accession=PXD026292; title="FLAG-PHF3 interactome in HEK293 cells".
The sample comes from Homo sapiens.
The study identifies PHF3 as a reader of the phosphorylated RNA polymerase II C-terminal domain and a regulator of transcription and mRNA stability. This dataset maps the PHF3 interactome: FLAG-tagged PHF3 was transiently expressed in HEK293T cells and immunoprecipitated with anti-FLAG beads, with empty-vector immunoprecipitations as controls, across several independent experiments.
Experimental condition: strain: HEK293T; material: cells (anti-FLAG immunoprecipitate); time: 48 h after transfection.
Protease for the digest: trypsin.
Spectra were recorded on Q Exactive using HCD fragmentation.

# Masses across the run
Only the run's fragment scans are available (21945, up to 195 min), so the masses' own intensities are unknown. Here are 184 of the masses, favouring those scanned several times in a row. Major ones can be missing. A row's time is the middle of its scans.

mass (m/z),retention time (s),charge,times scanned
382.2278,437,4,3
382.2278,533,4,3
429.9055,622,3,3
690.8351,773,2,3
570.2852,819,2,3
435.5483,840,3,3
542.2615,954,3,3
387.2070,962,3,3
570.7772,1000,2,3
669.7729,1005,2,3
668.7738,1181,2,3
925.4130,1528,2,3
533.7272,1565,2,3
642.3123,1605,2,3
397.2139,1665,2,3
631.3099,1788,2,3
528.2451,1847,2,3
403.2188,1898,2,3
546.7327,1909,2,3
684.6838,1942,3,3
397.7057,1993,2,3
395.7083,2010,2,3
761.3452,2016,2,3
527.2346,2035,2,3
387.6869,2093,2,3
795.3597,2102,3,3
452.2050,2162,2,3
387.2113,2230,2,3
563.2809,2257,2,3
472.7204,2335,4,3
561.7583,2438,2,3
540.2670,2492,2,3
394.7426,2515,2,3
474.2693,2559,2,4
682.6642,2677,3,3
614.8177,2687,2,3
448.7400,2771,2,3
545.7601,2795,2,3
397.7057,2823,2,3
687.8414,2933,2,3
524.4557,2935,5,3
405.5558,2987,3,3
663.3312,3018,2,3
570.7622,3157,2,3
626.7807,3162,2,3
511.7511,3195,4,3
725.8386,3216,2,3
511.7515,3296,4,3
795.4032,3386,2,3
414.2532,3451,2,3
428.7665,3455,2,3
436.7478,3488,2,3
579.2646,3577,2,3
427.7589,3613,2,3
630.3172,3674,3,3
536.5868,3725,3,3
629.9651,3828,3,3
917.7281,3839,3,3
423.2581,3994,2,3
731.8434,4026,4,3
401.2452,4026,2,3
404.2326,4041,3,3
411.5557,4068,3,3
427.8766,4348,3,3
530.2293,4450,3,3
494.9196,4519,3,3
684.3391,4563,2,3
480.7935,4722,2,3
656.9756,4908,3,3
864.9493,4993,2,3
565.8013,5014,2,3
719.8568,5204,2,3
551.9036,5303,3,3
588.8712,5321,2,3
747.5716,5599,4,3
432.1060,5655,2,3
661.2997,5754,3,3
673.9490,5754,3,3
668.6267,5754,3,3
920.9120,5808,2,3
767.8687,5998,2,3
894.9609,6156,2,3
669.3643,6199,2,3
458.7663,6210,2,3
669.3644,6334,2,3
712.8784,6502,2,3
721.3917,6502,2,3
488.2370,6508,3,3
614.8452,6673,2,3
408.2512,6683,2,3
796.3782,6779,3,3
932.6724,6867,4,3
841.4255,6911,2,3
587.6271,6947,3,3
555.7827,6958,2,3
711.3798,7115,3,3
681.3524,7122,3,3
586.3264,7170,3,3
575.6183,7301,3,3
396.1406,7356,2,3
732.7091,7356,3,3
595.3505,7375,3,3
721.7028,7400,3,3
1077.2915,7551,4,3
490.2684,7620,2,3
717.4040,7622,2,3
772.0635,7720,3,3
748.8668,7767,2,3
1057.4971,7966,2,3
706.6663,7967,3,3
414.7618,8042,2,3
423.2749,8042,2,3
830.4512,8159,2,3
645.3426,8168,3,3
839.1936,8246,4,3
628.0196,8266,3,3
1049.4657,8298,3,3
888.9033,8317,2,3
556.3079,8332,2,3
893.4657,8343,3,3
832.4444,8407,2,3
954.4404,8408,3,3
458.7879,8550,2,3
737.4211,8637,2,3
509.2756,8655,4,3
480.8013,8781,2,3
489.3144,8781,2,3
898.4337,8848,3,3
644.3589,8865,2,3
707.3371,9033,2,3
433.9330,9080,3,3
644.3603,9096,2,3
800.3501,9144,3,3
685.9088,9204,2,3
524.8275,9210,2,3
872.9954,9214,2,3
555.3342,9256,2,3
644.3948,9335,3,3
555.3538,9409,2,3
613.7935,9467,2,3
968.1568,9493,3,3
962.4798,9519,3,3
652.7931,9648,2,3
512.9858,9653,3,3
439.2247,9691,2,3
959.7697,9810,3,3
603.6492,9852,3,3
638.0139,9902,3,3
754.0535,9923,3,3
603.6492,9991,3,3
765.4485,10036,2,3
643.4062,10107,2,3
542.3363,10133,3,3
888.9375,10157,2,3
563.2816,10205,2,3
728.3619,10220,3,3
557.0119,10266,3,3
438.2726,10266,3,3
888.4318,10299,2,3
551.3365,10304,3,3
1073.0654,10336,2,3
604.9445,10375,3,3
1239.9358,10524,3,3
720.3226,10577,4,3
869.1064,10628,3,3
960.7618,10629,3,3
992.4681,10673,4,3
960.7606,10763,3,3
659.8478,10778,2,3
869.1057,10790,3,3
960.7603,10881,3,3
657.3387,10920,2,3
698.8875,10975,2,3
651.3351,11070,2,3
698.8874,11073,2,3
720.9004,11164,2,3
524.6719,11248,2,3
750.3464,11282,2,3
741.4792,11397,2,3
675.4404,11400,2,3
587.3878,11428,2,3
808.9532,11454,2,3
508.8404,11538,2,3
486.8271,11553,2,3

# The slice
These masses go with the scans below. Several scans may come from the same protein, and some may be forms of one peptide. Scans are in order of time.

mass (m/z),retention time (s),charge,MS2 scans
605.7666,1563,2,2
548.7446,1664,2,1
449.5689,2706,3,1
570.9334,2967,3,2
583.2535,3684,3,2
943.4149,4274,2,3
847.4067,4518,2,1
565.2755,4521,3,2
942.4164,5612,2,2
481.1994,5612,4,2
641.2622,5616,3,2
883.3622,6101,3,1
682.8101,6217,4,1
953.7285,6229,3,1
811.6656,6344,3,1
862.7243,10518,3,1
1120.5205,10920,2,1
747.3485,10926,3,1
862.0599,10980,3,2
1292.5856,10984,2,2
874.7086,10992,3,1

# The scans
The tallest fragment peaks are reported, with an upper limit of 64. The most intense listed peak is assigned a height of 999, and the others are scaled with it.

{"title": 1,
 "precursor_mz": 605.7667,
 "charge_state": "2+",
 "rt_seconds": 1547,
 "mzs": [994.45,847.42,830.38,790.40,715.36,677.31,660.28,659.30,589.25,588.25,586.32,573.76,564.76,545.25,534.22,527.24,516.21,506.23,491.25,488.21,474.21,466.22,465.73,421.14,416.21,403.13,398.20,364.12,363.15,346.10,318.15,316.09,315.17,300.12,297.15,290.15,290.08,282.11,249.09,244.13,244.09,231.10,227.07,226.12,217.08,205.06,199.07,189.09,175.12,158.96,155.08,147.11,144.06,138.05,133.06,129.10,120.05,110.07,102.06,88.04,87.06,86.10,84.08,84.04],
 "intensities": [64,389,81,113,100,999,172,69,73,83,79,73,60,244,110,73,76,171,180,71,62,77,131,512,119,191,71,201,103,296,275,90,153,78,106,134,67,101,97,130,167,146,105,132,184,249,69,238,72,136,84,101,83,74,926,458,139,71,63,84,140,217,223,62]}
Peak identities:
84.04,imm. E-18
84.08,imm. K-17
86.10,imm. L/I
87.06,imm. N
88.04,a1
102.06,imm. E
133.06,y1
189.09,a2
199.07,b2-18
205.06,internal M(+15.99)G
217.08,b2
231.10,internal TE
244.09,y2-18
244.13,internal DK
249.09,internal TM(+15.99)
300.12,b3-64
315.17,internal ADK
318.15,internal M(+15.99)GI
346.10,b3-18
363.15,y3
364.12,b3
403.13,b4-18
416.21,internal ADKT
421.14,b4
491.25,y4
506.23,a5
516.21,b5-18
534.22,b5
573.76,parent-64(2+)
589.25,y5-17
659.30,y6-18
660.28,y6-17
677.31,y6
790.40,y7
847.42,y8
994.45,y9
Best candidate: DTM(+15.99)GIADKTEN (99%)
Protein: PHD finger protein 3 (PHF3, Q92576)

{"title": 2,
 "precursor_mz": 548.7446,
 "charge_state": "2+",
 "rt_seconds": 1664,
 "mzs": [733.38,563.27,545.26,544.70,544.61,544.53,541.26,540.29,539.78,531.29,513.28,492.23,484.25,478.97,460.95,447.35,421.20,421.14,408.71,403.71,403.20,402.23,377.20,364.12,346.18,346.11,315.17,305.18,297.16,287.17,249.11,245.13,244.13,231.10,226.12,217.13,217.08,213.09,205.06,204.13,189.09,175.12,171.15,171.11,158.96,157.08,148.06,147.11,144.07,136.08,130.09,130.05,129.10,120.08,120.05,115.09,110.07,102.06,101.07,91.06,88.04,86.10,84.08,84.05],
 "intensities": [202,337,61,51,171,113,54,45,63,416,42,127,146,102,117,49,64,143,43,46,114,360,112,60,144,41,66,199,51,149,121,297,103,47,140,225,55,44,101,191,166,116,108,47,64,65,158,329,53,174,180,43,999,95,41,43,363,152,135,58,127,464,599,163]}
Relative to scan 1, this peptide measures about 114.04 Da lighter. The peaks in common include that scan's b2, b3 and b4. Shifted by that mass: scan 1's y3 to 249.11 (y2 here), y4 to 377.20 (y3 here), y6 to 563.27 (y5 here), y8 to 733.38 (y7 here).
Peak identities:
84.05,imm. E-18
84.08,imm. K-17
86.10,imm. L/I
88.04,a1
102.06,imm. E
130.05,y1-18
148.06,y1
189.09,a2
217.08,b2
231.10,y2-18
249.11,y2
315.17,internal ADK
346.11,b3-18
364.12,b3
377.20,y3
421.14,b4
492.23,y4
541.26,b6-64
545.26,y5-18
563.27,y5
733.38,y7
Best candidate: DTM(+15.99)GIADKTE (99%)
Protein: PHD finger protein 3 (PHF3, Q92576)

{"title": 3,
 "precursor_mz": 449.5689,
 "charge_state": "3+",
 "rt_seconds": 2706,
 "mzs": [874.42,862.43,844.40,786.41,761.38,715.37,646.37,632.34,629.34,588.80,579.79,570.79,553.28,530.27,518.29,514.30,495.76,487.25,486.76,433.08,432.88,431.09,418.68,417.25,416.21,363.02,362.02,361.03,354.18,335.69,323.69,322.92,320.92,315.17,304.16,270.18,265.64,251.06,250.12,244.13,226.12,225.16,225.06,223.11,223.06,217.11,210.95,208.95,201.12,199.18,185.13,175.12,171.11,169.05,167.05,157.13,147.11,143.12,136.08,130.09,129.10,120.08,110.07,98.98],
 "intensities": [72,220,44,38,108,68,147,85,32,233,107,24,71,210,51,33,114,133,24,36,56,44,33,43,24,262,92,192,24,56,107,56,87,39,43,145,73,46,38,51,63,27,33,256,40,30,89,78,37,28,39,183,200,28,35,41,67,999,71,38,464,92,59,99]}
Peak identities:
143.12,a2
157.13,internal IA-28
171.11,b2
175.12,y1
185.13,internal IA
244.13,internal DK
304.16,y2
315.17,internal ADK
416.21,internal ADKT
417.25,y3
486.76,y8-18(2+)
487.25,y8-17(2+)
495.76,y8(2+)
518.29,y4
553.28,y9(2+)
579.79,y10-18(2+)
588.80,y10(2+)
632.34,y5
761.38,y6
862.43,y7
Best candidate: GIADKTENTLER (99%)
Protein: PHD finger protein 3 (PHF3, Q92576)

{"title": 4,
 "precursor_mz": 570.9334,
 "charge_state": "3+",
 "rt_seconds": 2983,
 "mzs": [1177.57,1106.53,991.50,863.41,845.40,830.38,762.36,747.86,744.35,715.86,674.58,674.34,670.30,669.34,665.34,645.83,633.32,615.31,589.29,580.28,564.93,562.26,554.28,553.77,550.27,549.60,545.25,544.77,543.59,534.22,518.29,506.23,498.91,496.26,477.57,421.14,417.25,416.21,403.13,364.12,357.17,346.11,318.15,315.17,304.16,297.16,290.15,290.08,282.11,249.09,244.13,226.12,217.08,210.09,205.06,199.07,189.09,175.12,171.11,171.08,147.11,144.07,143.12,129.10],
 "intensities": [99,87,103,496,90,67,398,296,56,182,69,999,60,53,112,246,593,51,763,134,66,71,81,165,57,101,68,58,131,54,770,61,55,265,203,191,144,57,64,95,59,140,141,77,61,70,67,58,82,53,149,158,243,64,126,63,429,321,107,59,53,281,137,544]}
Relative to scan 1, the neutral mass is about 500.26 Da heavier. Shared peaks include scan 1's b2, b3, b4 and b5. Shifted by that mass: scan 1's y1 to 633.32 (y5 here), y3 to 863.41 (y7 here), y4 to 991.50 (y8 here), y6 to 1177.57 (y10 here).
Peak identities:
143.12,internal GI-28
171.11,internal GI
175.12,y1
189.09,a2
199.07,b2-18
205.06,internal M(+15.99)G
217.08,b2
244.13,internal DK
249.09,internal TM(+15.99)
304.16,y2
315.17,internal ADK
318.15,internal M(+15.99)GI
346.11,b3-18
357.17,internal GIAD
364.12,b3
403.13,b4-18
416.21,internal ADKT
417.25,y3
421.14,b4
496.26,y8(2+)
498.91,y13(3+)
506.23,a5
518.29,y4
534.22,b5
544.77,y9-18(2+)
545.25,y9-17(2+)
549.60,parent-64(3+)
553.77,y9(2+)
564.93,parent-18(3+)
580.28,y10-18(2+)
589.29,y10(2+)
615.31,y5-18
633.32,y5
645.83,y11(2+)
665.34,y12-18(2+)
674.34,y12(2+)
715.86,y13-64(2+)
744.35,y6-18
747.86,y13(2+)
762.36,y6
845.40,y7-18
863.41,y7
991.50,y8
1106.53,y9
1177.57,y10
Best candidate: DTM(+15.99)GIADKTEN(+0.98)TLER (99%)
Protein: PHD finger protein 3 (PHF3, Q92576)

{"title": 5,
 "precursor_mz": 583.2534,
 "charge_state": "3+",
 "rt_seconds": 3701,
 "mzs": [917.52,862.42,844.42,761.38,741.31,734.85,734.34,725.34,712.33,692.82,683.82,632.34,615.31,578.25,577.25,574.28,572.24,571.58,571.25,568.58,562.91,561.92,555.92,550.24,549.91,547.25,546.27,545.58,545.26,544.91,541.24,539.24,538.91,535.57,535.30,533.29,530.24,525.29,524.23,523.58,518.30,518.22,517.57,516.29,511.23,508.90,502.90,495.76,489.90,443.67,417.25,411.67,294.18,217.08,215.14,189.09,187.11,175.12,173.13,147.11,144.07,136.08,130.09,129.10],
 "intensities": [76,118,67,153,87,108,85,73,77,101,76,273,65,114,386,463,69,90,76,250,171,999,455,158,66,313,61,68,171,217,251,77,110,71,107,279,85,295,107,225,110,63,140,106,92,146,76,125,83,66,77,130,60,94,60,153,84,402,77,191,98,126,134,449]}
Compared with scan 4, this peptide measures about 36.96 Da heavier. The peaks in common include that scan's b2, y1 and y3. Shifted by that mass, divided by the ion's charge: that scan's y12(2+) to 692.82, y13(3+) to 511.23.
Peak identities:
175.12,y1
189.09,a2
217.08,b2
417.25,y3
443.67,b8(2+)
495.76,y8(2+)
511.23,y13(3+)
544.91,y14(3+)
561.92,parent-64(3+)
577.25,parent-18(3+)
615.31,y5-17
632.34,y5
683.82,y12-18(2+)
692.82,y12(2+)
761.38,y6
844.42,y7-18
862.42,y7
Best candidate: DTM(+15.99)GIADKTENTLER plus a calcium ion in place of two protons (+37.947 Da), site not determined (90%)
Protein: PHD finger protein 3 (PHF3, Q92576)

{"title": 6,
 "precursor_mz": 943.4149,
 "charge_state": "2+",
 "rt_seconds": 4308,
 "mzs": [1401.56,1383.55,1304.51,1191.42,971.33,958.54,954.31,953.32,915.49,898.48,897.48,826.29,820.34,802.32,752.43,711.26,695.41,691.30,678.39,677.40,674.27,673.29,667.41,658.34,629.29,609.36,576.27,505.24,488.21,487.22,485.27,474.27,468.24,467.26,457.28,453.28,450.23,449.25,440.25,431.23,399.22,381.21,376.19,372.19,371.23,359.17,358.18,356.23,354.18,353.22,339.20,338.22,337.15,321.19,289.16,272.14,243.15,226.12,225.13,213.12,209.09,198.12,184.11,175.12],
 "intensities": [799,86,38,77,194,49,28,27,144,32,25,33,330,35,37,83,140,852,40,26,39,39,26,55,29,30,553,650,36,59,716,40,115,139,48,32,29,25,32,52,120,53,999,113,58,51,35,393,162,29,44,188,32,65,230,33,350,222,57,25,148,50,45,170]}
Peak identities:
175.12,y1
225.13,b2-18
226.12,b2-17
243.15,b2
272.14,y2-17
289.16,y2
338.22,b3-18
339.20,b3-17
353.22,internal KIE-18
356.23,b3
358.18,y3-18
359.17,y3-17
371.23,internal KIE
376.19,y3
431.23,internal PLGY
457.28,a4
467.26,b4-18
468.24,b4-17
485.27,b4
487.22,y4-18
488.21,y4-17
505.24,y4
576.27,y5
667.41,a6
673.29,y6-18
674.27,y6-17
677.40,b6-18
691.30,y6
695.41,b6
711.26,internal PLGYC(+47.98)E
752.43,b7
820.34,y7
897.48,b8-18
915.49,b8
953.32,y8-18
954.31,y8-17
971.33,y8
1191.42,y10
1304.51,y11
1383.55,y12-18
1401.56,y12
Best candidate: NKIEPLGYC(+47.98)EDAESNR (90%)
Protein: PHD finger protein 3 (PHF3, Q92576)

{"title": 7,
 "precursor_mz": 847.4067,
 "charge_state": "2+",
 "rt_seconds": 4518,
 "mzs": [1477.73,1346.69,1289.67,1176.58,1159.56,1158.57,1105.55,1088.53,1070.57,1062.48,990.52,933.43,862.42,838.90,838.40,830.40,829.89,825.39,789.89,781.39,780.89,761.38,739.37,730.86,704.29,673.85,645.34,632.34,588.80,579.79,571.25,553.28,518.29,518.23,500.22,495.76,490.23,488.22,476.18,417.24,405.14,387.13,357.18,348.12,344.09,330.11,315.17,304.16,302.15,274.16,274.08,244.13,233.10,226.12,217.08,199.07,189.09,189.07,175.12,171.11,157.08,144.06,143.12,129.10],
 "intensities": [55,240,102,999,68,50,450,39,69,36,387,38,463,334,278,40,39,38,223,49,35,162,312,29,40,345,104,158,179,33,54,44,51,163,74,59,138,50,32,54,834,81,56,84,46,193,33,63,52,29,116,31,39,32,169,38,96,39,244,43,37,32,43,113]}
Against scan 3, the neutral mass is about 347.11 Da heavier. The peaks in common include that scan's y3, y4, y5, y6, y7, y8(2+), y9(2+) and y10(2+). Shifted by that mass: that scan's b2 to 518.23 (b5 here).
Peak identities:
143.12,internal GI-28
171.11,internal GI
175.12,y1
189.07,internal MG
189.09,a2
199.07,b2-18
217.08,b2
233.10,internal TM
244.13,internal DK
302.15,internal MGI
304.16,y2
315.17,internal ADK
330.11,b3-18
348.12,b3
357.18,internal GIAD
387.13,b4-18
405.14,b4
417.24,y3
490.23,a5
495.76,y8(2+)
500.22,b5-18
518.23,b5
518.29,y4
553.28,y9(2+)
571.25,b6-18
579.79,y10-18(2+)
588.80,y10(2+)
632.34,y5
645.34,y11(2+)
673.85,y12(2+)
704.29,b7
730.86,y13-17(2+)
739.37,y13(2+)
761.38,y6
780.89,y14-18(2+)
781.39,y14-18(2+) iso1
789.89,y14(2+)
838.40,parent-18(2+)
838.90,parent-17(2+)
862.42,y7
933.43,b9
990.52,y8
1062.48,b10
1088.53,y9-17
1105.55,y9
1158.57,y10-18
1159.56,y10-17
1176.58,y10
1289.67,y11
1346.69,y12
1477.73,y13
Best candidate: DTMGIADKTENTLER (99%)
Protein: PHD finger protein 3 (PHF3, Q92576)

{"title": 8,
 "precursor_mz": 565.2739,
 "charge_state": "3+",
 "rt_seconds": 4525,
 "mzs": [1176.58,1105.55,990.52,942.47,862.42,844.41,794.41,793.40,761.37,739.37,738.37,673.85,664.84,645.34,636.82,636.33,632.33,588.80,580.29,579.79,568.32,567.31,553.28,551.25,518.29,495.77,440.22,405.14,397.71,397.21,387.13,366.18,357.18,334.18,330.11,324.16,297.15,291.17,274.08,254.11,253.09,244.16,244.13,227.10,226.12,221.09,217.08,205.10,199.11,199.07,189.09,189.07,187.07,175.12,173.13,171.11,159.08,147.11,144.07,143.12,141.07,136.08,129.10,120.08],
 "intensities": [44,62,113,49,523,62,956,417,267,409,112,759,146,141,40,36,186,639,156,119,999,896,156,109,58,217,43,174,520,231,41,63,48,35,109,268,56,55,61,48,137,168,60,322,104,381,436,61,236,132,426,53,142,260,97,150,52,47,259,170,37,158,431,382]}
Same neutral mass as scan 7, in a different charge state and at about the same time. Shared peaks include scan 7's y8(2+), y9, y9(2+), y10, y10(2+), y11(2+), y12(2+) and y13(2+).
Peak identities:
143.12,internal GI-28
159.08,internal AD-28
171.11,internal GI
175.12,y1
187.07,internal AD
189.07,internal MG
189.09,a2
199.07,b2-18
217.08,b2
244.13,internal DK
330.11,b3-18
357.18,internal GIAD
387.13,b4-18
405.14,b4
495.77,y8(2+)
518.29,y4
553.28,y9(2+)
579.79,y10-18(2+)
580.29,y10-18(2+) iso1
588.80,y10(2+)
632.33,y5
636.33,y11-18(2+)
636.82,y11-17(2+)
645.34,y11(2+)
664.84,y12-18(2+)
673.85,y12(2+)
739.37,y13(2+)
761.37,y6
844.41,y7-18
862.42,y7
990.52,y8
1105.55,y9
1176.58,y10
Best candidate: DTMGIADKTENTLER (99%)
Protein: PHD finger protein 3 (PHF3, Q92576)

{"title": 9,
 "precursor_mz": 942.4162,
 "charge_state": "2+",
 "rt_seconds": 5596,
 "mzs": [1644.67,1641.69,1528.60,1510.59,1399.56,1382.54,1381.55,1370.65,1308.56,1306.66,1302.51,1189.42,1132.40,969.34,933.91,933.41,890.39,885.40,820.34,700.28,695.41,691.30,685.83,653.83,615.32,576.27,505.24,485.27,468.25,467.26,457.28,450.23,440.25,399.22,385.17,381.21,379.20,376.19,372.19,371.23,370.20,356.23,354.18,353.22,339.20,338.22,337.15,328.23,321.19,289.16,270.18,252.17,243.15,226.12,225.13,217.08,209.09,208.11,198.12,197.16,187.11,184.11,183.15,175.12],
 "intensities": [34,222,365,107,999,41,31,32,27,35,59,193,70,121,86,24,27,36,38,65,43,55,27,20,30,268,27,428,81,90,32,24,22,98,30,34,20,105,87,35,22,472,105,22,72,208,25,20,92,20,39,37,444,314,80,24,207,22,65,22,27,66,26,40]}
Compared with scan 6, this peptide measures about 2.00 Da lighter. Recurring here: that scan's b6, y1, y2, y3, y4, y5, y6 and y7. Shifted by that mass: scan 6's y8 to 969.34, y10 to 1189.42, y11 to 1302.51, y12 to 1399.56.
Peak identities:
175.12,y1
217.08,internal ES
225.13,b2-18
226.12,b2-17
243.15,b2
289.16,y2
328.23,a3
338.22,b3-18
339.20,b3-17
353.22,internal KIE-18
356.23,b3
371.23,internal KIE
376.19,y3
457.28,a4
467.26,b4-18
468.25,b4-17
485.27,b4
505.24,y4
576.27,y5
691.30,y6
695.41,b6
700.28,y12(2+)
820.34,y7
885.40,y15(2+)
933.41,parent-18(2+)
933.91,parent-17(2+)
969.34,y8
1132.40,y9
1189.42,y10
1302.51,y11
1308.56,b11
1381.55,y12-18
1382.54,y12-17
1399.56,y12
1510.59,y13-18
1528.60,y13
1641.69,y14
Best candidate: NKIEPLGYC(+45.99)EDAESNR (99%)
Protein: PHD finger protein 3 (PHF3, Q92576)

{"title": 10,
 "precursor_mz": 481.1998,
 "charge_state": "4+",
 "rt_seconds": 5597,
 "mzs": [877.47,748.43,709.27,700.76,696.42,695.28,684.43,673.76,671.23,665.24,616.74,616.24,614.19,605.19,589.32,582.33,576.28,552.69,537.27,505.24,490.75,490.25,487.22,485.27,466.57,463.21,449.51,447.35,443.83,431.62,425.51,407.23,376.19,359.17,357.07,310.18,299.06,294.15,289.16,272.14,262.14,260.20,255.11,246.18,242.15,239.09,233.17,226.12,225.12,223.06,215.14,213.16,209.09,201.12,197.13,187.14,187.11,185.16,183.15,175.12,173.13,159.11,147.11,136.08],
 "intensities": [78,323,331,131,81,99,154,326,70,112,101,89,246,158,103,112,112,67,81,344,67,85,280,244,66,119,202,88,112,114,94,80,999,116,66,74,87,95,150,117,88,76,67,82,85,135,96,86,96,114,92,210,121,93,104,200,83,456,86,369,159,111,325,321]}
Against scan 9, the neutral mass is about 37.95 Da heavier. Shared peaks include scan 9's b4, y1, y2, y3, y4 and y5.
Peak identities:
136.08,imm. Y
175.12,y1
226.12,b2-17
272.14,y2-17
289.16,y2
359.17,y3-17
376.19,y3
485.27,b4
487.22,y4-18
505.24,y4
576.28,y5
582.33,b5
605.19,y10-18(2+)
614.19,y10(2+)
616.24,b10(2+)
616.74,b10(2+) iso1
665.24,b11-17(2+)
673.76,b11(2+)
700.76,b12-17(2+)
709.27,b12(2+)
Best candidate: NKIEPLGYC(+45.99)EDAESNR with a calcium ion in place of two protons (+37.947 Da) (unlocalised) (90%)
Protein: PHD finger protein 3 (PHF3, Q92576)

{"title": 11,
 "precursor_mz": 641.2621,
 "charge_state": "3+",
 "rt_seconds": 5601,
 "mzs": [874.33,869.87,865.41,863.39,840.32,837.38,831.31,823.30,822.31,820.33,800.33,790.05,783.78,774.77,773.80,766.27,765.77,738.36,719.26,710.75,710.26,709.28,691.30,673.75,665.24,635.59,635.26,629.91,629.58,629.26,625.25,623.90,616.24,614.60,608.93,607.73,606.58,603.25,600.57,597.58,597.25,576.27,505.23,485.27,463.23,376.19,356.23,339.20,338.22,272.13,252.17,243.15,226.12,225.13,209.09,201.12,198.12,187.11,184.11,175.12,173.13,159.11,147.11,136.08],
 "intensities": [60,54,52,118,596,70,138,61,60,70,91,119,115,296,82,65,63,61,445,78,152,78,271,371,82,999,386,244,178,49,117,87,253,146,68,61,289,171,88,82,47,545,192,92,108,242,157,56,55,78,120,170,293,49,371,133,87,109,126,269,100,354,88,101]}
Peak identities: no assignments
Best candidate: no peptide assigned

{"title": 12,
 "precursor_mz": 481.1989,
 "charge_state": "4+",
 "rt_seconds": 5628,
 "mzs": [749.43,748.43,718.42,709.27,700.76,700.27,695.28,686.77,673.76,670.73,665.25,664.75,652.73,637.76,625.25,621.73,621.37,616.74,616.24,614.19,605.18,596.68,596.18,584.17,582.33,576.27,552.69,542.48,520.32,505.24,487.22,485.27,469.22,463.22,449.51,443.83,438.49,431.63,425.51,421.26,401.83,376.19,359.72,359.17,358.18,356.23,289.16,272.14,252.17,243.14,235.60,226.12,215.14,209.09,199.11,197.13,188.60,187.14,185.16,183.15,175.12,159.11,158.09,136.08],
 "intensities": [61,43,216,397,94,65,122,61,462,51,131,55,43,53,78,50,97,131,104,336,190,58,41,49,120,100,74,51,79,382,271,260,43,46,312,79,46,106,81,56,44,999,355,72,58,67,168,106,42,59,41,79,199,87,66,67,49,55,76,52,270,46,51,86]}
The same precursor as scan 10. Recurring here: scan 10's b11(2+), b12(2+), y1, y2, y3, y4, y5 and y10(2+).
Peak identities:
136.08,imm. Y
158.09,y1-17
175.12,y1
188.60,y3(2+)
226.12,b2-17
243.14,b2
272.14,y2-17
289.16,y2
356.23,b3
358.18,y3-18
359.17,y3-17
376.19,y3
485.27,b4
487.22,y4-18
505.24,y4
576.27,y5
582.33,b5
605.18,y10-18(2+)
614.19,y10(2+)
616.24,b10(2+)
616.74,b10(2+) iso1
664.75,b11-18(2+)
665.25,b11-17(2+)
670.73,y11(2+)
673.76,b11(2+)
700.27,b12-18(2+)
700.76,b12-17(2+)
709.27,b12(2+)
Best candidate: NKIEPLGYC(+45.99)EDAESNR with a calcium ion in place of two protons (+37.947 Da); the site is not settled (90%)
Protein: PHD finger protein 3 (PHF3, Q92576)

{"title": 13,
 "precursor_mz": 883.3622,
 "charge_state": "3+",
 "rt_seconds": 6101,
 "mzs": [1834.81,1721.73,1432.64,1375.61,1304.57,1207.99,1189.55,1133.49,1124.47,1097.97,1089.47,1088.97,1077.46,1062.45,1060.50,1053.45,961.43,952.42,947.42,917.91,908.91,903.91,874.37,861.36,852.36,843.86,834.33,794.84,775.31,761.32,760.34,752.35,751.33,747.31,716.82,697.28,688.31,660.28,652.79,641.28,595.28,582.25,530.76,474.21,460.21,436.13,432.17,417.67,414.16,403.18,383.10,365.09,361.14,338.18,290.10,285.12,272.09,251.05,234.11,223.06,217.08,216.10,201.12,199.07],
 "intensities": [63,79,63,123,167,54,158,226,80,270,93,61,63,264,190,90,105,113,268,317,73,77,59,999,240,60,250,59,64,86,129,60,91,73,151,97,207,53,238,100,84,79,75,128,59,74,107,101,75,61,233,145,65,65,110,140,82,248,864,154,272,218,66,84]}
Peak identities:
201.12,b2
216.10,y2-18
217.08,y2-17
223.06,internal C(+45.99)T-28
234.11,y2
251.05,internal C(+45.99)T
272.09,internal SSD-18
290.10,internal SSD
338.18,b3
361.14,internal SSDA
365.09,y3-18
383.10,y3
403.18,internal SSDI
417.67,b7(2+)
436.13,y4-18
474.21,b8(2+)
530.76,b9(2+)
582.25,b5
595.28,b10(2+)
652.79,b11(2+)
688.31,b12(2+)
697.28,b6
716.82,b13(2+)
751.33,b14-18(2+)
760.34,b14(2+)
794.84,b15-18(2+)
834.33,b7
852.36,b16-18(2+)
861.36,b16(2+)
908.91,b17-18(2+)
917.91,b17(2+)
947.42,b8
952.42,b18-18(2+)
961.43,b18(2+)
1053.45,b20-18(2+)
1060.50,b9
1062.45,b20(2+)
1088.97,b21-18(2+)
1089.47,b21-18(2+) iso1
1097.97,b21(2+)
1124.47,b22-18(2+)
1133.49,b22(2+)
1189.55,b10
1207.99,b23(2+)
1304.57,b11
1375.61,b12
1432.64,b13
1721.73,b16
1834.81,b17
Best candidate: LSHEDDHILEDAGSSDISSDAAC(+45.99)TN (99%)
Protein: PHD finger protein 3 (PHF3, Q92576)

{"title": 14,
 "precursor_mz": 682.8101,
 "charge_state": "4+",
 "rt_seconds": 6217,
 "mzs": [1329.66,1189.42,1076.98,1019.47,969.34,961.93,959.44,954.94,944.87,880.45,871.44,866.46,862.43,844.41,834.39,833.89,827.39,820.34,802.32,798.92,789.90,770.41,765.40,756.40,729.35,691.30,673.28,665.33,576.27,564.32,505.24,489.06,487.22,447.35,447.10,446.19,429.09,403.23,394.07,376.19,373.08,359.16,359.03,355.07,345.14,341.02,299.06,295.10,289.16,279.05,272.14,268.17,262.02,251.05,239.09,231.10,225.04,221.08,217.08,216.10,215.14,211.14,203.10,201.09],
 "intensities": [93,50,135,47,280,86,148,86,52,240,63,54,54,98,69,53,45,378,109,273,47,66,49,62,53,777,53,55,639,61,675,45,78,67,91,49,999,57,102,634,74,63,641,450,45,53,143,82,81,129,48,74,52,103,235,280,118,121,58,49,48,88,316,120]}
Relative to scan 9, this peptide measures about 844.39 Da heavier. The peaks in common include scan 9's y2, y3, y4, y5, y6, y7, y8 and y10. Moved by the same mass: that scan's b4 to 1329.66 (b11 here).
Peak identities:
201.09,internal AE
203.10,a2
211.14,internal PL
215.14,internal TL
216.10,internal NT
217.08,internal ES
231.10,b2
251.05,internal C(+45.99)E-28
268.17,internal PLG
272.14,y2-17
279.05,internal C(+45.99)E
289.16,y2
345.14,b3
359.16,y3-17
376.19,y3
394.07,internal C(+45.99)ED
446.19,b4
487.22,y4-18
505.24,y4
576.27,y5
665.33,b11(2+)
691.30,y6
770.41,b13(2+)
798.92,b14(2+)
820.34,y7
827.39,b7-17
844.41,b7
871.44,b15-18(2+)
880.45,b15(2+)
954.94,b16(2+)
959.44,b8
969.34,y8
1019.47,b17(2+)
1076.98,b18(2+)
1189.42,y10
1329.66,b11
Best candidate: TENTLERN(+0.98)KIEPLGYC(+45.99)EDAESNR (98%)
Protein: PHD finger protein 3 (PHF3, Q92576)

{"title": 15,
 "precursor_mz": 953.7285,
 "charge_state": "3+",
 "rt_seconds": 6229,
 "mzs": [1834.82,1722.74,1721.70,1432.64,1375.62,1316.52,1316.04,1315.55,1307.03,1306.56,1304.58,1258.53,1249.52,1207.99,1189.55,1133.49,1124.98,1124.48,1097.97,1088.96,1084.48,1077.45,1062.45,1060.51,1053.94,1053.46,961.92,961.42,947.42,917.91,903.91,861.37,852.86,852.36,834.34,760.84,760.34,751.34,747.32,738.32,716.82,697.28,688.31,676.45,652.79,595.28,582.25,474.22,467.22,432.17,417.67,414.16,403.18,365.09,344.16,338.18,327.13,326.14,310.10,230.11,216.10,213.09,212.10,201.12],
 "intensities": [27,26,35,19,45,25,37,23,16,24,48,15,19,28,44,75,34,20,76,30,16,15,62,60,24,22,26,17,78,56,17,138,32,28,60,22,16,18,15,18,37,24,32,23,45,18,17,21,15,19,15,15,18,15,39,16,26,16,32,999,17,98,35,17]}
Relative to scan 13, this peptide measures about 211.10 Da heavier. Recurring here: that scan's b16(2+), b17, b17(2+), b18(2+), b20(2+), b21(2+), b22(2+) and b23(2+).
Peak identities:
201.12,b2
212.10,y2-18
213.09,y2-17
216.10,internal TN
230.11,y2
326.14,y3-18
327.13,y3-17
338.18,b3
344.16,y3
365.09,internal C(+45.99)TN
403.18,internal SSDI
417.67,b7(2+)
467.22,b4
474.22,b8(2+)
582.25,b5
595.28,b10(2+)
652.79,b11(2+)
688.31,b12(2+)
697.28,b6
716.82,b13(2+)
751.34,b14-18(2+)
760.34,b14(2+)
760.84,b14(2+) iso1
834.34,b7
852.36,b16-18(2+)
852.86,b16-18(2+) iso1
861.37,b16(2+)
917.91,b17(2+)
947.42,b8
961.42,b18(2+)
961.92,b18(2+) iso1
1053.46,b20-18(2+)
1060.51,b9
1062.45,b20(2+)
1088.96,b21-18(2+)
1097.97,b21(2+)
1124.48,b22-18(2+)
1124.98,b22-18(2+) iso1
1133.49,b22(2+)
1189.55,b10
1207.99,b23(2+)
1249.52,b24-18(2+)
1258.53,b24(2+)
1304.58,b11
1307.03,b25-17(2+)
1375.62,b12
1432.64,b13
1721.70,b16
1834.82,b17
Best candidate: LSHEDDHILEDAGSSDISSDAAC(+45.99)TNPN (99%)
Protein: PHD finger protein 3 (PHF3, Q92576)

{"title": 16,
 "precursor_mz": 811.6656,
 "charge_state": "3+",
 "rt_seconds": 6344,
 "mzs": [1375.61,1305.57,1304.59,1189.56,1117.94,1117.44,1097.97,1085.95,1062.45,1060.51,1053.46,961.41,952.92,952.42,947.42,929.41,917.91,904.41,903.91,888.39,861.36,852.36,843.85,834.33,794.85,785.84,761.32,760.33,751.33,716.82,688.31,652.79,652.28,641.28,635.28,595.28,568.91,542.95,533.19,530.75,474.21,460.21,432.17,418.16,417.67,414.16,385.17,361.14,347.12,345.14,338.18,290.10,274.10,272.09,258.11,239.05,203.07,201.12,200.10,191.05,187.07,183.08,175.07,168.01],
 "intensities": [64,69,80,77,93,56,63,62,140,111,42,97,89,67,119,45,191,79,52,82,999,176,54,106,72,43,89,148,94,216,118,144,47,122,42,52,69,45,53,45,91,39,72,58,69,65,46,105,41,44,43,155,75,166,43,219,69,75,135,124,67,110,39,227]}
Compared with scan 13, this peptide measures about 215.09 Da lighter. Shared peaks include scan 13's b12(2+), b13(2+), b14(2+), b16(2+), b17(2+), b18(2+), b20(2+) and b21(2+). Shifted by that mass: scan 13's y3 to 168.01 (y1 here).
Peak identities:
168.01,y1
175.07,internal SS
187.07,internal DA
201.12,b2
203.07,internal SD
239.05,y2
258.11,internal DAA
272.09,internal SSD-18
274.10,internal SDA
290.10,internal SSD
338.18,b3
345.14,internal SDAA
347.12,internal GSSD
361.14,internal SSDA
417.67,b7(2+)
474.21,b8(2+)
530.75,b9(2+)
595.28,b10(2+)
652.79,b11(2+)
688.31,b12(2+)
716.82,b13(2+)
751.33,b14-18(2+)
760.33,b14(2+)
794.85,b15-18(2+)
834.33,b7
852.36,b16-18(2+)
861.36,b16(2+)
917.91,b17(2+)
929.41,b8-18
947.42,b8
952.42,b18-18(2+)
952.92,b18-18(2+) iso1
961.41,b18(2+)
1053.46,b20-18(2+)
1060.51,b9
1062.45,b20(2+)
1097.97,b21(2+)
1189.56,b10
1304.59,b11
1375.61,b12
Best candidate: LSHEDDHILEDAGSSDISSDAAC(+45.99) (99%)
Protein: PHD finger protein 3 (PHF3, Q92576)

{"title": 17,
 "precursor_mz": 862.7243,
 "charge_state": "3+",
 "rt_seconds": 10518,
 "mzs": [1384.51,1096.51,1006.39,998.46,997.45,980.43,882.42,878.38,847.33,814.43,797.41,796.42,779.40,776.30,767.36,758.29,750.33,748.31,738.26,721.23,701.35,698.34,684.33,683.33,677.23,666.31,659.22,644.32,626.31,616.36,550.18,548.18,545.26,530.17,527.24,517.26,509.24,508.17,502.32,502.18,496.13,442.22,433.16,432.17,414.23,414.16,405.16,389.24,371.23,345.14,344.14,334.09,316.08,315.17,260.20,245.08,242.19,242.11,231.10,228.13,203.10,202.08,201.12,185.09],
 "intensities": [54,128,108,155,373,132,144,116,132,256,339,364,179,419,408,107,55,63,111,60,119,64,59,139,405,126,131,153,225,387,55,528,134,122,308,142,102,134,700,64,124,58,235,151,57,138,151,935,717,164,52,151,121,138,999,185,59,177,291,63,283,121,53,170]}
Peak identities:
185.09,internal PS
201.12,internal SL
202.08,internal NS
203.10,a2
228.13,internal NL
231.10,b2
242.19,y2-18
245.08,internal DE
260.20,y2
315.17,internal NSL
316.08,internal PSC(+45.99)-18
334.09,internal PSC(+45.99)
344.14,internal VDE
345.14,b3
371.23,y3-18
389.24,y3
414.16,b4-18
414.23,internal NSLV
432.17,b4
433.16,internal PSC(+45.99)V
496.13,internal TEC(+47.98)N
502.32,y4
508.17,internal EC(+47.98)NL
517.26,a5
527.24,b5-18
545.26,b5
548.18,internal PSC(+45.99)VD
616.36,y5
626.31,b6-18
644.32,b6
677.23,internal PSC(+45.99)VDE
683.33,b7-18
684.33,b7-17
701.35,b7
750.33,y6-17
767.36,y6
796.42,b8-18
797.41,b8-17
814.43,b8
878.38,y7-18
980.43,y8-17
997.45,y8
1096.51,y9
Best candidate: TENSLVGLPSC(+45.99)VDEVTEC(+47.98)NLELK (90%)
Protein: PHD finger protein 3 (PHF3, Q92576)

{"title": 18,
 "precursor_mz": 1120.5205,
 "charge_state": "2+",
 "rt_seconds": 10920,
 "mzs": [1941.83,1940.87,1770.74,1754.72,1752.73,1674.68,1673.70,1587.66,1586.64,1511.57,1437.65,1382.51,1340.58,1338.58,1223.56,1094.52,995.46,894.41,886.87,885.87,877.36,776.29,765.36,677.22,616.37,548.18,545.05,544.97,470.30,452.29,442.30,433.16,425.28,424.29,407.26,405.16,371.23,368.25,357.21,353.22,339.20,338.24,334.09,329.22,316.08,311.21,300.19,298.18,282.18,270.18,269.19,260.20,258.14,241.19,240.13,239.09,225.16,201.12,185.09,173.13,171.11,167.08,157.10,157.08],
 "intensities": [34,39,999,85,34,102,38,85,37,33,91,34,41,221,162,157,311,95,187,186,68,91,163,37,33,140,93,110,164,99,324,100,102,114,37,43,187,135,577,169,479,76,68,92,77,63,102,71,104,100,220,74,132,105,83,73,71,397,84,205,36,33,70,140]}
Peak identities:
157.10,internal VG
167.08,internal PS-18
171.11,internal GL
173.13,a2
185.09,internal PS
201.12,b2
260.20,y2
270.18,internal LVG
282.18,b3-18
298.18,internal LPS
300.19,b3
316.08,internal PSC(+45.99)-18
329.22,a4
334.09,internal PSC(+45.99)
339.20,b4-18
357.21,b4
371.23,y3-18
433.16,internal PSC(+45.99)V
442.30,a5
452.29,b5-18
470.30,b5
548.18,internal PSC(+45.99)VD
616.37,y5
677.22,internal PSC(+45.99)VDE
765.36,y6
877.36,y15-17(2+)
885.87,y15(2+)
894.41,y7
995.46,y8
1094.52,y9
1223.56,y10
1338.58,y11
1437.65,y12
1673.70,y14
1752.73,y15-18
1770.74,y15
Best candidate: SLVGLPSC(+45.99)VDEVTEC(+45.99)NLELK (99%)
Protein: PHD finger protein 3 (PHF3, Q92576)

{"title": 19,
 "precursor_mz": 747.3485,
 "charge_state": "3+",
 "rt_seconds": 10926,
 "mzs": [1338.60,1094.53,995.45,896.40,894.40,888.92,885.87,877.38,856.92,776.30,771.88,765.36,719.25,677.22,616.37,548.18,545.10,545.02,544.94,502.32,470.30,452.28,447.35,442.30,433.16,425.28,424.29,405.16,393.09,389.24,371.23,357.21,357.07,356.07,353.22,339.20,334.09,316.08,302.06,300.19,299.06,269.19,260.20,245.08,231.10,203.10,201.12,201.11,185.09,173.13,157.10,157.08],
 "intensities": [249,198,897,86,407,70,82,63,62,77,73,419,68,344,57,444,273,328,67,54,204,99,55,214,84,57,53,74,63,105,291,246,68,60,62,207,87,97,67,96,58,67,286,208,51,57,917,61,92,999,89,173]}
Same neutral mass as scan 18, at another charge and at about the same time. Shared peaks include that scan's y2, y5, y6, y7, y8, y9, y11 and y15(2+).
Peak identities:
157.10,internal VG
173.13,a2
185.09,internal PS
201.12,b2
203.10,internal TE-28
231.10,internal TE
245.08,internal DE
260.20,y2
300.19,b3
316.08,internal PSC(+45.99)-18
334.09,internal PSC(+45.99)
339.20,b4-18
357.21,b4
371.23,y3-18
389.24,y3
393.09,internal EC(+45.99)N
433.16,internal PSC(+45.99)V
442.30,a5
452.28,b5-18
470.30,b5
502.32,y4
548.18,internal PSC(+45.99)VD
616.37,y5
677.22,internal PSC(+45.99)VDE
765.36,y6
877.38,y7-17
885.87,y15(2+)
894.40,y7
995.45,y8
1094.53,y9
1338.60,y11
Best candidate: SLVGLPSC(+45.99)VDEVTEC(+45.99)NLELK (99%)
Protein: PHD finger protein 3 (PHF3, Q92576)

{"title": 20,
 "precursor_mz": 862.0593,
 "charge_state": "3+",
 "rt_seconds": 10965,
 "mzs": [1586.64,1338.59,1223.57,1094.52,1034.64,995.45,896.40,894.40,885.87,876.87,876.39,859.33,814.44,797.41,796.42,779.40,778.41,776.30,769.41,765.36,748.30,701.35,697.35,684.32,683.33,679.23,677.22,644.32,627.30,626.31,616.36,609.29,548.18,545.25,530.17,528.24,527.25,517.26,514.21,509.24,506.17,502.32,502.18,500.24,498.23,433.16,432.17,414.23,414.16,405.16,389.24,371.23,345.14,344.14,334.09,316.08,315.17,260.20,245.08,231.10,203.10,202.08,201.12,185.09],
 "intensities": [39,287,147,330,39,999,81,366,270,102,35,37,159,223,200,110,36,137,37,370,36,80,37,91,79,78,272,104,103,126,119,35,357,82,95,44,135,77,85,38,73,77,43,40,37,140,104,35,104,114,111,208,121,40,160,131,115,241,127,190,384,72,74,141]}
Relative to scan 17, this peptide measures about 1.99 Da lighter. The peaks in common include scan 17's b5, b6, b7, b8, y2, y3, y4 and y5. Shifted by that mass: scan 17's y6 to 765.36, y8 to 995.45, y9 to 1094.52.
Peak identities:
185.09,internal PS
201.12,internal SL
202.08,internal NS
203.10,a2
231.10,b2
245.08,internal DE
260.20,y2
315.17,internal NSL
316.08,internal PSC(+45.99)-18
334.09,internal PSC(+45.99)
344.14,internal VDE
345.14,b3
371.23,y3-18
389.24,y3
414.16,b4-18
414.23,internal NSLV
432.17,b4
433.16,internal PSC(+45.99)V
498.23,y8(2+)
502.32,y4
517.26,a5
527.25,b5-18
545.25,b5
548.18,internal PSC(+45.99)VD
616.36,y5
626.31,b6-18
627.30,b6-17
644.32,b6
677.22,internal PSC(+45.99)VDE
683.33,b7-18
684.32,b7-17
701.35,b7
765.36,y6
796.42,b8-18
797.41,b8-17
814.44,b8
876.39,y7-18
876.87,y15-18(2+)
885.87,y15(2+)
894.40,y7
995.45,y8
1094.52,y9
1223.57,y10
1338.59,y11
1586.64,y13
Best candidate: TENSLVGLPSC(+45.99)VDEVTEC(+45.99)NLELK (99%)
Protein: PHD finger protein 3 (PHF3, Q92576)

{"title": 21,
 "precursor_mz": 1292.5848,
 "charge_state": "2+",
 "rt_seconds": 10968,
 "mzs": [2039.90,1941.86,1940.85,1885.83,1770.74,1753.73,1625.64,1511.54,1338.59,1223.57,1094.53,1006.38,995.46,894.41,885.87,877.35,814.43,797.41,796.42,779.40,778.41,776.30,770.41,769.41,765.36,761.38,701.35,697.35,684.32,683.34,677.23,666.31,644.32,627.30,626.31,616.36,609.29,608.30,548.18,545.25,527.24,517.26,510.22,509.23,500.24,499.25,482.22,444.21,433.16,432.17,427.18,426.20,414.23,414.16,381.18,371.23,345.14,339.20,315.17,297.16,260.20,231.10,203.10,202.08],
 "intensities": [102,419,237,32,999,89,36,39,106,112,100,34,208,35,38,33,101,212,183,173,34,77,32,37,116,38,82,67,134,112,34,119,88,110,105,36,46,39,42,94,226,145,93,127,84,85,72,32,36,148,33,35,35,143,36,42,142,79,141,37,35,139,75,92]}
Same neutral mass as scan 20, at another charge and at about the same time. The peaks in common include scan 20's y5, y6, y7, y8, y9, y10, y11 and y15(2+).
Peak identities:
202.08,internal NS
203.10,a2
231.10,b2
260.20,y2
297.16,internal NSL-18
315.17,internal NSL
345.14,b3
371.23,y3-18
414.16,b4-18
414.23,internal NSLV
432.17,b4
444.21,internal ENSL
517.26,a5
527.24,b5-18
545.25,b5
548.18,internal PSC(+45.99)VD
616.36,y5
626.31,b6-18
627.30,b6-17
644.32,b6
677.23,internal PSC(+45.99)VDE
683.34,b7-18
684.32,b7-17
701.35,b7
765.36,y6
796.42,b8-18
797.41,b8-17
814.43,b8
877.35,y15-17(2+)
885.87,y15(2+)
894.41,y7
995.46,y8
1094.53,y9
1223.57,y10
1338.59,y11
1753.73,y15-17
1770.74,y15
1940.85,y17
1941.86,y17 iso1
2039.90,y18
Best candidate: TENSLVGLPSC(+45.99)VDEVTEC(+45.99)NLELK (99%)
Protein: PHD finger protein 3 (PHF3, Q92576)

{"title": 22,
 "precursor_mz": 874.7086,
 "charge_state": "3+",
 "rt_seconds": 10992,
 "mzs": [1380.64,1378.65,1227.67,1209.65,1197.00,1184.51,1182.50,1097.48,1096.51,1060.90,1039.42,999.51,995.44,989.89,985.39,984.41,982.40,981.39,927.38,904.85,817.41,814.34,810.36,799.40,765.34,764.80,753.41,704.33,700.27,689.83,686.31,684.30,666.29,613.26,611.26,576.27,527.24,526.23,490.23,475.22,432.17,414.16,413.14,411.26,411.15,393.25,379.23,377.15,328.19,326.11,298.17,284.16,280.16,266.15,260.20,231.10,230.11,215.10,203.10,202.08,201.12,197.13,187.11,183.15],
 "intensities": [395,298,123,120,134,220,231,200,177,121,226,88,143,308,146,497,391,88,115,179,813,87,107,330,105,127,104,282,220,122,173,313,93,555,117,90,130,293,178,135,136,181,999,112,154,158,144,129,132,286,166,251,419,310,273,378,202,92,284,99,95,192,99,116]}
Peak identities:
203.10,a2
231.10,b2
260.20,y2
414.16,b4-18
432.17,b4
527.24,b5-18
904.85,y15(2+)
981.39,y17-17(2+)
989.89,y17(2+)
995.44,y8
1039.42,y18(2+)
Best candidate: TENSLVGLPSC(+45.99)VDEVTEC(+45.99)NLELK and a calcium ion in place of two protons (+37.947 Da), position not fixed by the fragments (40%)
Protein: PHD finger protein 3 (PHF3, Q92576), if the peptide is right

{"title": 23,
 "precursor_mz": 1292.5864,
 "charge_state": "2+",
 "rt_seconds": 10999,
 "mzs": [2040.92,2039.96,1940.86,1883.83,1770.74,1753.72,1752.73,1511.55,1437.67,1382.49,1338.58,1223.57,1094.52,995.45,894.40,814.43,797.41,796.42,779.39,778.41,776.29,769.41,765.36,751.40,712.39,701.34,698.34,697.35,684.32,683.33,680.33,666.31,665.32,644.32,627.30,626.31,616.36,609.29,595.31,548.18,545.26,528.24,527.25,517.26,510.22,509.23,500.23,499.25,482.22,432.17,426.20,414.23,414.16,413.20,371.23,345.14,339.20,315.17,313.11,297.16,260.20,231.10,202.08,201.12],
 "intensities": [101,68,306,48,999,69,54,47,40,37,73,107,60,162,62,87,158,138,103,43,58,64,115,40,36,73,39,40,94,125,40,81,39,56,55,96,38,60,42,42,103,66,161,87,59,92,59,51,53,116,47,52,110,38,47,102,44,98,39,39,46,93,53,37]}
The same neutral mass as scan 20, at another charge. The peaks in common include scan 20's y2, y5, y6, y7, y8, y9, y10 and y11.
Peak identities:
201.12,internal SL
202.08,internal NS
231.10,b2
260.20,y2
297.16,internal NSL-18
315.17,internal NSL
345.14,b3
371.23,y3-18
414.16,b4-18
414.23,internal NSLV
432.17,b4
517.26,a5
527.25,b5-18
545.26,b5
548.18,internal PSC(+45.99)VD
616.36,y5
626.31,b6-18
627.30,b6-17
644.32,b6
683.33,b7-18
684.32,b7-17
701.34,b7
765.36,y6
796.42,b8-18
797.41,b8-17
814.43,b8
894.40,y7
995.45,y8
1094.52,y9
1223.57,y10
1338.58,y11
1752.73,y15-18
1753.72,y15-17
1770.74,y15
1883.83,y16
1940.86,y17
Best candidate: TENSLVGLPSC(+45.99)VDEVTEC(+45.99)NLELK (99%)
Protein: PHD finger protein 3 (PHF3, Q92576)

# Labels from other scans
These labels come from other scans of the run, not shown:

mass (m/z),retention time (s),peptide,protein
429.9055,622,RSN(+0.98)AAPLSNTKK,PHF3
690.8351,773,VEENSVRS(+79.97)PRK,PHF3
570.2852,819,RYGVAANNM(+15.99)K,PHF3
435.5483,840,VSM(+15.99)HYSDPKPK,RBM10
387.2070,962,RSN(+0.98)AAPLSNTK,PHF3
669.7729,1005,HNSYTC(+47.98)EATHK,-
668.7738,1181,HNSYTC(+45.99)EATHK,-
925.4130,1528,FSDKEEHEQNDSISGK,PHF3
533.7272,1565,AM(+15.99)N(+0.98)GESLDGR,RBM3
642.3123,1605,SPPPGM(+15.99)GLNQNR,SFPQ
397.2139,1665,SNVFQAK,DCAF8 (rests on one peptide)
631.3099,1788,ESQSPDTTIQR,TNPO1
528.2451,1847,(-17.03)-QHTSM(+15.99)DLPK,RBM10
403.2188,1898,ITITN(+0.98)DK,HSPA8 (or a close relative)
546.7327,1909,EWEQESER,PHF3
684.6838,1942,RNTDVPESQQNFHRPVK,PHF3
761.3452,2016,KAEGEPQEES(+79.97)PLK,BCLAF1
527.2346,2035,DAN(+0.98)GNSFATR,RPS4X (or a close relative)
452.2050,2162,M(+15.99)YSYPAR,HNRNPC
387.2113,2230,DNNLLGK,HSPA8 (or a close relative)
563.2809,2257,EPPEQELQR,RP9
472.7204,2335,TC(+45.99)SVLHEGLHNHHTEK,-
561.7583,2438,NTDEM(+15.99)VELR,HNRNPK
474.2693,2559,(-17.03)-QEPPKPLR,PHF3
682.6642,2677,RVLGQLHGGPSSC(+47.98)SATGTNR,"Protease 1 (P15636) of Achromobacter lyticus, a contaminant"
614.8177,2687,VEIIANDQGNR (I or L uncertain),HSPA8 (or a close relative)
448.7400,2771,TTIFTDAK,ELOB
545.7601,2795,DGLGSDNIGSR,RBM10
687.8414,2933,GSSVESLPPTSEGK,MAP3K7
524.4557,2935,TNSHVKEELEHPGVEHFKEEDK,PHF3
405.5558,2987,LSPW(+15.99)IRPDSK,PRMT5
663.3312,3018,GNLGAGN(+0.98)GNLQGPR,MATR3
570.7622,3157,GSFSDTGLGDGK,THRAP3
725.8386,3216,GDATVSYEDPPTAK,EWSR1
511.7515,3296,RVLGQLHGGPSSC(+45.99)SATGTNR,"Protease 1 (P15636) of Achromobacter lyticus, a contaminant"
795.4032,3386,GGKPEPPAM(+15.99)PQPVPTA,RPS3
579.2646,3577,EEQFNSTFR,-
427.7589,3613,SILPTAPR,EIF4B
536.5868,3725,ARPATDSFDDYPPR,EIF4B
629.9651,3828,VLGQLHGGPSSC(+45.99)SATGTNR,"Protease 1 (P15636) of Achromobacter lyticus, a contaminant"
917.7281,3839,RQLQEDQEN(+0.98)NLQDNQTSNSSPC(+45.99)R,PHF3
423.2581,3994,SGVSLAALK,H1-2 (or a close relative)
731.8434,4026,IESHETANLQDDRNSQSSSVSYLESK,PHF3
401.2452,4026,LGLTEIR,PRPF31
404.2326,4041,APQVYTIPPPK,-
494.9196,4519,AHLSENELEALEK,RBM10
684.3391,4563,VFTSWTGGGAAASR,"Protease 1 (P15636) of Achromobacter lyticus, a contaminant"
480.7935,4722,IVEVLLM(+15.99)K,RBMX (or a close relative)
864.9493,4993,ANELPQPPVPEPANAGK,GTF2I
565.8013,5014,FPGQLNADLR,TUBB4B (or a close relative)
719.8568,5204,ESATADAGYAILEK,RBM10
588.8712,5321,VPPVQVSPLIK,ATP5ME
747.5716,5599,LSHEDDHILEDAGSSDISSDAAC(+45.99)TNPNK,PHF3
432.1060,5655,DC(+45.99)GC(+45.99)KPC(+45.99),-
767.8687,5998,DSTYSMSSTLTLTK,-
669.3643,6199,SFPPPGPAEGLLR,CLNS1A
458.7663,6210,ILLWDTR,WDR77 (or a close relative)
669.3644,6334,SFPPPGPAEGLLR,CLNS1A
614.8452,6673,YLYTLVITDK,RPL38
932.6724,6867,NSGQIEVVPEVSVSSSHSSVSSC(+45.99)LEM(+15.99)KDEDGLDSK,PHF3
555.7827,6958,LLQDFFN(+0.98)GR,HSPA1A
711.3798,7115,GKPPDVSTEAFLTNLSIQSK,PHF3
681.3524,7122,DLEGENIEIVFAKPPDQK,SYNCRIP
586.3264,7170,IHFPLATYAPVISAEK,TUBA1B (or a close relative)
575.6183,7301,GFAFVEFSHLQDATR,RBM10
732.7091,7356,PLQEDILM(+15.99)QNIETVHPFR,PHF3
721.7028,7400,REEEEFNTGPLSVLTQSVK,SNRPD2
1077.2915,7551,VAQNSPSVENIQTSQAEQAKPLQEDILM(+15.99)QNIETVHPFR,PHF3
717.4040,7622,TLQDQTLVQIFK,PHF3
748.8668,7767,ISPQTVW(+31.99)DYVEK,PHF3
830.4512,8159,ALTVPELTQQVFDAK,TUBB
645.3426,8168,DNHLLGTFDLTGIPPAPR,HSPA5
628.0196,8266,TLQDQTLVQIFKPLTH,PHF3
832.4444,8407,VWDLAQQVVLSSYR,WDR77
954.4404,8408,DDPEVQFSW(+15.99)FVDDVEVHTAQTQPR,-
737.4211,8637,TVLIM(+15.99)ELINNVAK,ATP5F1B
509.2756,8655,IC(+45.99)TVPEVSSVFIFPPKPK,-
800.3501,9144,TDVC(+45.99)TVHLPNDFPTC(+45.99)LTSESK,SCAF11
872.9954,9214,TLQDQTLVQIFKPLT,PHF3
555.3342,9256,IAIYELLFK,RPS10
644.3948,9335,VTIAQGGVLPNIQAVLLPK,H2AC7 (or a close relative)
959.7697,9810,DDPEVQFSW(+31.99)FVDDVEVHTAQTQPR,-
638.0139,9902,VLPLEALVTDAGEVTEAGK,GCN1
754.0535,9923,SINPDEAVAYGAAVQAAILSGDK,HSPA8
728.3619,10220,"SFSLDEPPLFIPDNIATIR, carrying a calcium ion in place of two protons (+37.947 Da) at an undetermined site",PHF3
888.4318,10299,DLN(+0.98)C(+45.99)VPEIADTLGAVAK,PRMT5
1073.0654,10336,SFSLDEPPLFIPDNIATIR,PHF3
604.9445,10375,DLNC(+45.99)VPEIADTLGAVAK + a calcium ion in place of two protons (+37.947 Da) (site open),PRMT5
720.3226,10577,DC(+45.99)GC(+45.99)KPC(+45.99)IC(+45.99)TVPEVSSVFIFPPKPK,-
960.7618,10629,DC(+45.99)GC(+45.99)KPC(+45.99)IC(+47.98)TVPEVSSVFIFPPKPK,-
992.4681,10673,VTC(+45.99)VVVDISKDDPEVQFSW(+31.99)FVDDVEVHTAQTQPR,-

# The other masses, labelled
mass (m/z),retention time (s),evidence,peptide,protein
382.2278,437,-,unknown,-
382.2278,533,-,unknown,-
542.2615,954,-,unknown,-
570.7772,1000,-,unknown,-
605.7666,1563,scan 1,DTM(+15.99)GIADKTEN,PHF3
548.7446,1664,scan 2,DTM(+15.99)GIADKTE,PHF3
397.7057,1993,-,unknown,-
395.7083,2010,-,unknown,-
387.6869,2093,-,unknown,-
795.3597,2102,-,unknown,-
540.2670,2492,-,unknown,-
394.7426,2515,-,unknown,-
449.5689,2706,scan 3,GIADKTENTLER,PHF3
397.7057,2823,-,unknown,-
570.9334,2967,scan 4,DTM(+15.99)GIADKTEN(+0.98)TLER,PHF3
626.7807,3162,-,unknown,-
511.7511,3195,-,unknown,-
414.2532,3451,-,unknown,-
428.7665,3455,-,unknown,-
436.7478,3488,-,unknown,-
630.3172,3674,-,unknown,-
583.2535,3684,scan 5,"DTM(+15.99)GIADKTENTLER plus a calcium ion in place of two protons (+37.947 Da), site not determined",PHF3
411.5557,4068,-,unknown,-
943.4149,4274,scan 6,NKIEPLGYC(+47.98)EDAESNR,PHF3
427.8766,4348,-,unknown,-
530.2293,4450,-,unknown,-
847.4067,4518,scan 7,DTMGIADKTENTLER,PHF3
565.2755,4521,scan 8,DTMGIADKTENTLER,PHF3
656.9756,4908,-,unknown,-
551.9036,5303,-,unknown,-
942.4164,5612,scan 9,NKIEPLGYC(+45.99)EDAESNR,PHF3
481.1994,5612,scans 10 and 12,"NKIEPLGYC(+45.99)EDAESNR plus a calcium ion in place of two protons (+37.947 Da), site not determined",PHF3
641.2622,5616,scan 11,unknown,-
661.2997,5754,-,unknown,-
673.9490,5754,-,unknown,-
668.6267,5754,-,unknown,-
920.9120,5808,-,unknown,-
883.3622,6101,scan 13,LSHEDDHILEDAGSSDISSDAAC(+45.99)TN,PHF3
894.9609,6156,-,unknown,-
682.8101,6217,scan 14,TENTLERN(+0.98)KIEPLGYC(+45.99)EDAESNR,PHF3
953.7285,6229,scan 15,LSHEDDHILEDAGSSDISSDAAC(+45.99)TNPN,PHF3
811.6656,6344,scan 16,LSHEDDHILEDAGSSDISSDAAC(+45.99),PHF3
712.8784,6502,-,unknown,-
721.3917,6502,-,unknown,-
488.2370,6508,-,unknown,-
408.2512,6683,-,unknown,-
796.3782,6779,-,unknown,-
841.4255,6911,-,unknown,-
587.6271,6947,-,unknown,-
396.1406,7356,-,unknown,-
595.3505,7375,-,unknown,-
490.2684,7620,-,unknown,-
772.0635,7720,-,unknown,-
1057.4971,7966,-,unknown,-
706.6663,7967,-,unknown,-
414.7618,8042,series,"likely a PEG-type polymer or detergent, one of a series 44.026 Da apart in neutral mass",-
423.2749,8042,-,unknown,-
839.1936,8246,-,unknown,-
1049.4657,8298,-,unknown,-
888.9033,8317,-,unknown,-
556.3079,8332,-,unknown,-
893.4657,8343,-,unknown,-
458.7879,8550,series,"likely a PEG-type polymer or detergent, one of a series 44.026 Da apart in neutral mass",-
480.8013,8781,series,"likely a PEG-type polymer or detergent, one of a series 44.026 Da apart in neutral mass",-
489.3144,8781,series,"likely a PEG-type polymer or detergent, one of a series 44.026 Da apart in neutral mass",-
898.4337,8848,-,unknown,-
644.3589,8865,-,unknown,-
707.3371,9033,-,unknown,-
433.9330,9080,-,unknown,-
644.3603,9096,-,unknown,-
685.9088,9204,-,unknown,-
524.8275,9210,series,"likely a PEG-type polymer or detergent, one of a series 44.026 Da apart in neutral mass",-
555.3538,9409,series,"likely a PEG-type polymer or detergent, one of a series 44.026 Da apart in neutral mass",-
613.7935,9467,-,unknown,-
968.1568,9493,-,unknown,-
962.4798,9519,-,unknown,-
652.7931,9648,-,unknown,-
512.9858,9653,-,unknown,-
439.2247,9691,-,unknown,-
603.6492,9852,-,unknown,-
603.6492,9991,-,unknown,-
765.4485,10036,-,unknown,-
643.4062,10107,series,"likely a PEG-type polymer or detergent, one of a series 44.026 Da apart in neutral mass",-
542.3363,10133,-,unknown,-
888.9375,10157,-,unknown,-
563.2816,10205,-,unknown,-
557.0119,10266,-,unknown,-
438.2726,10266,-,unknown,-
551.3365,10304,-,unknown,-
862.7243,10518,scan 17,TENSLVGLPSC(+45.99)VDEVTEC(+47.98)NLELK,PHF3
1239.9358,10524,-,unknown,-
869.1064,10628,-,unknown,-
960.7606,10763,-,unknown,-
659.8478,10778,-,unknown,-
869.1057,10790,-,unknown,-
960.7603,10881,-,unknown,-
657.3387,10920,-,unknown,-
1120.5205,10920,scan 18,SLVGLPSC(+45.99)VDEVTEC(+45.99)NLELK,PHF3
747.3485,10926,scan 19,SLVGLPSC(+45.99)VDEVTEC(+45.99)NLELK,PHF3
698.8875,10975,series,"likely a PEG-type polymer or detergent, one of a series 44.026 Da apart in neutral mass",-
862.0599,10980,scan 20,TENSLVGLPSC(+45.99)VDEVTEC(+45.99)NLELK,PHF3
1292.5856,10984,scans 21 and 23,TENSLVGLPSC(+45.99)VDEVTEC(+45.99)NLELK,PHF3
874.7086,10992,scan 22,"TENSLVGLPSC(+45.99)VDEVTEC(+45.99)NLELK, carrying a calcium ion in place of two protons (+37.947 Da) at an undetermined site (only a guess)","PHF3, if the peptide is right"
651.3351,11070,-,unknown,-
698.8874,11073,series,"likely a PEG-type polymer or detergent, one of a series 44.026 Da apart in neutral mass",-
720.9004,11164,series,"likely a PEG-type polymer or detergent, one of a series 44.026 Da apart in neutral mass",-
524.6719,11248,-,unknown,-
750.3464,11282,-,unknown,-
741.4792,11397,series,"likely a PEG-type polymer or detergent, one of a series 44.026 Da apart in neutral mass",-
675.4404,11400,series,"likely a PEG-type polymer or detergent, one of a series 44.026 Da apart in neutral mass",-
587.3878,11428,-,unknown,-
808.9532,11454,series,"likely a PEG-type polymer or detergent, one of a series 44.026 Da apart in neutral mass",-
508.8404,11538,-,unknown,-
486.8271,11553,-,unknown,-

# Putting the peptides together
- Scans 1, 2, 3, 4, 5, 6, 7, 8, 9, 10, 12, 13, 14, 15, 16, 17, 18, 19, 20, 21 and 23: 11 peptides of PHD finger protein 3 (PHF3, Q92576). These scans cover residues 328-354 and 356-409 of its 2039 residues. Scan 22 may belong here too.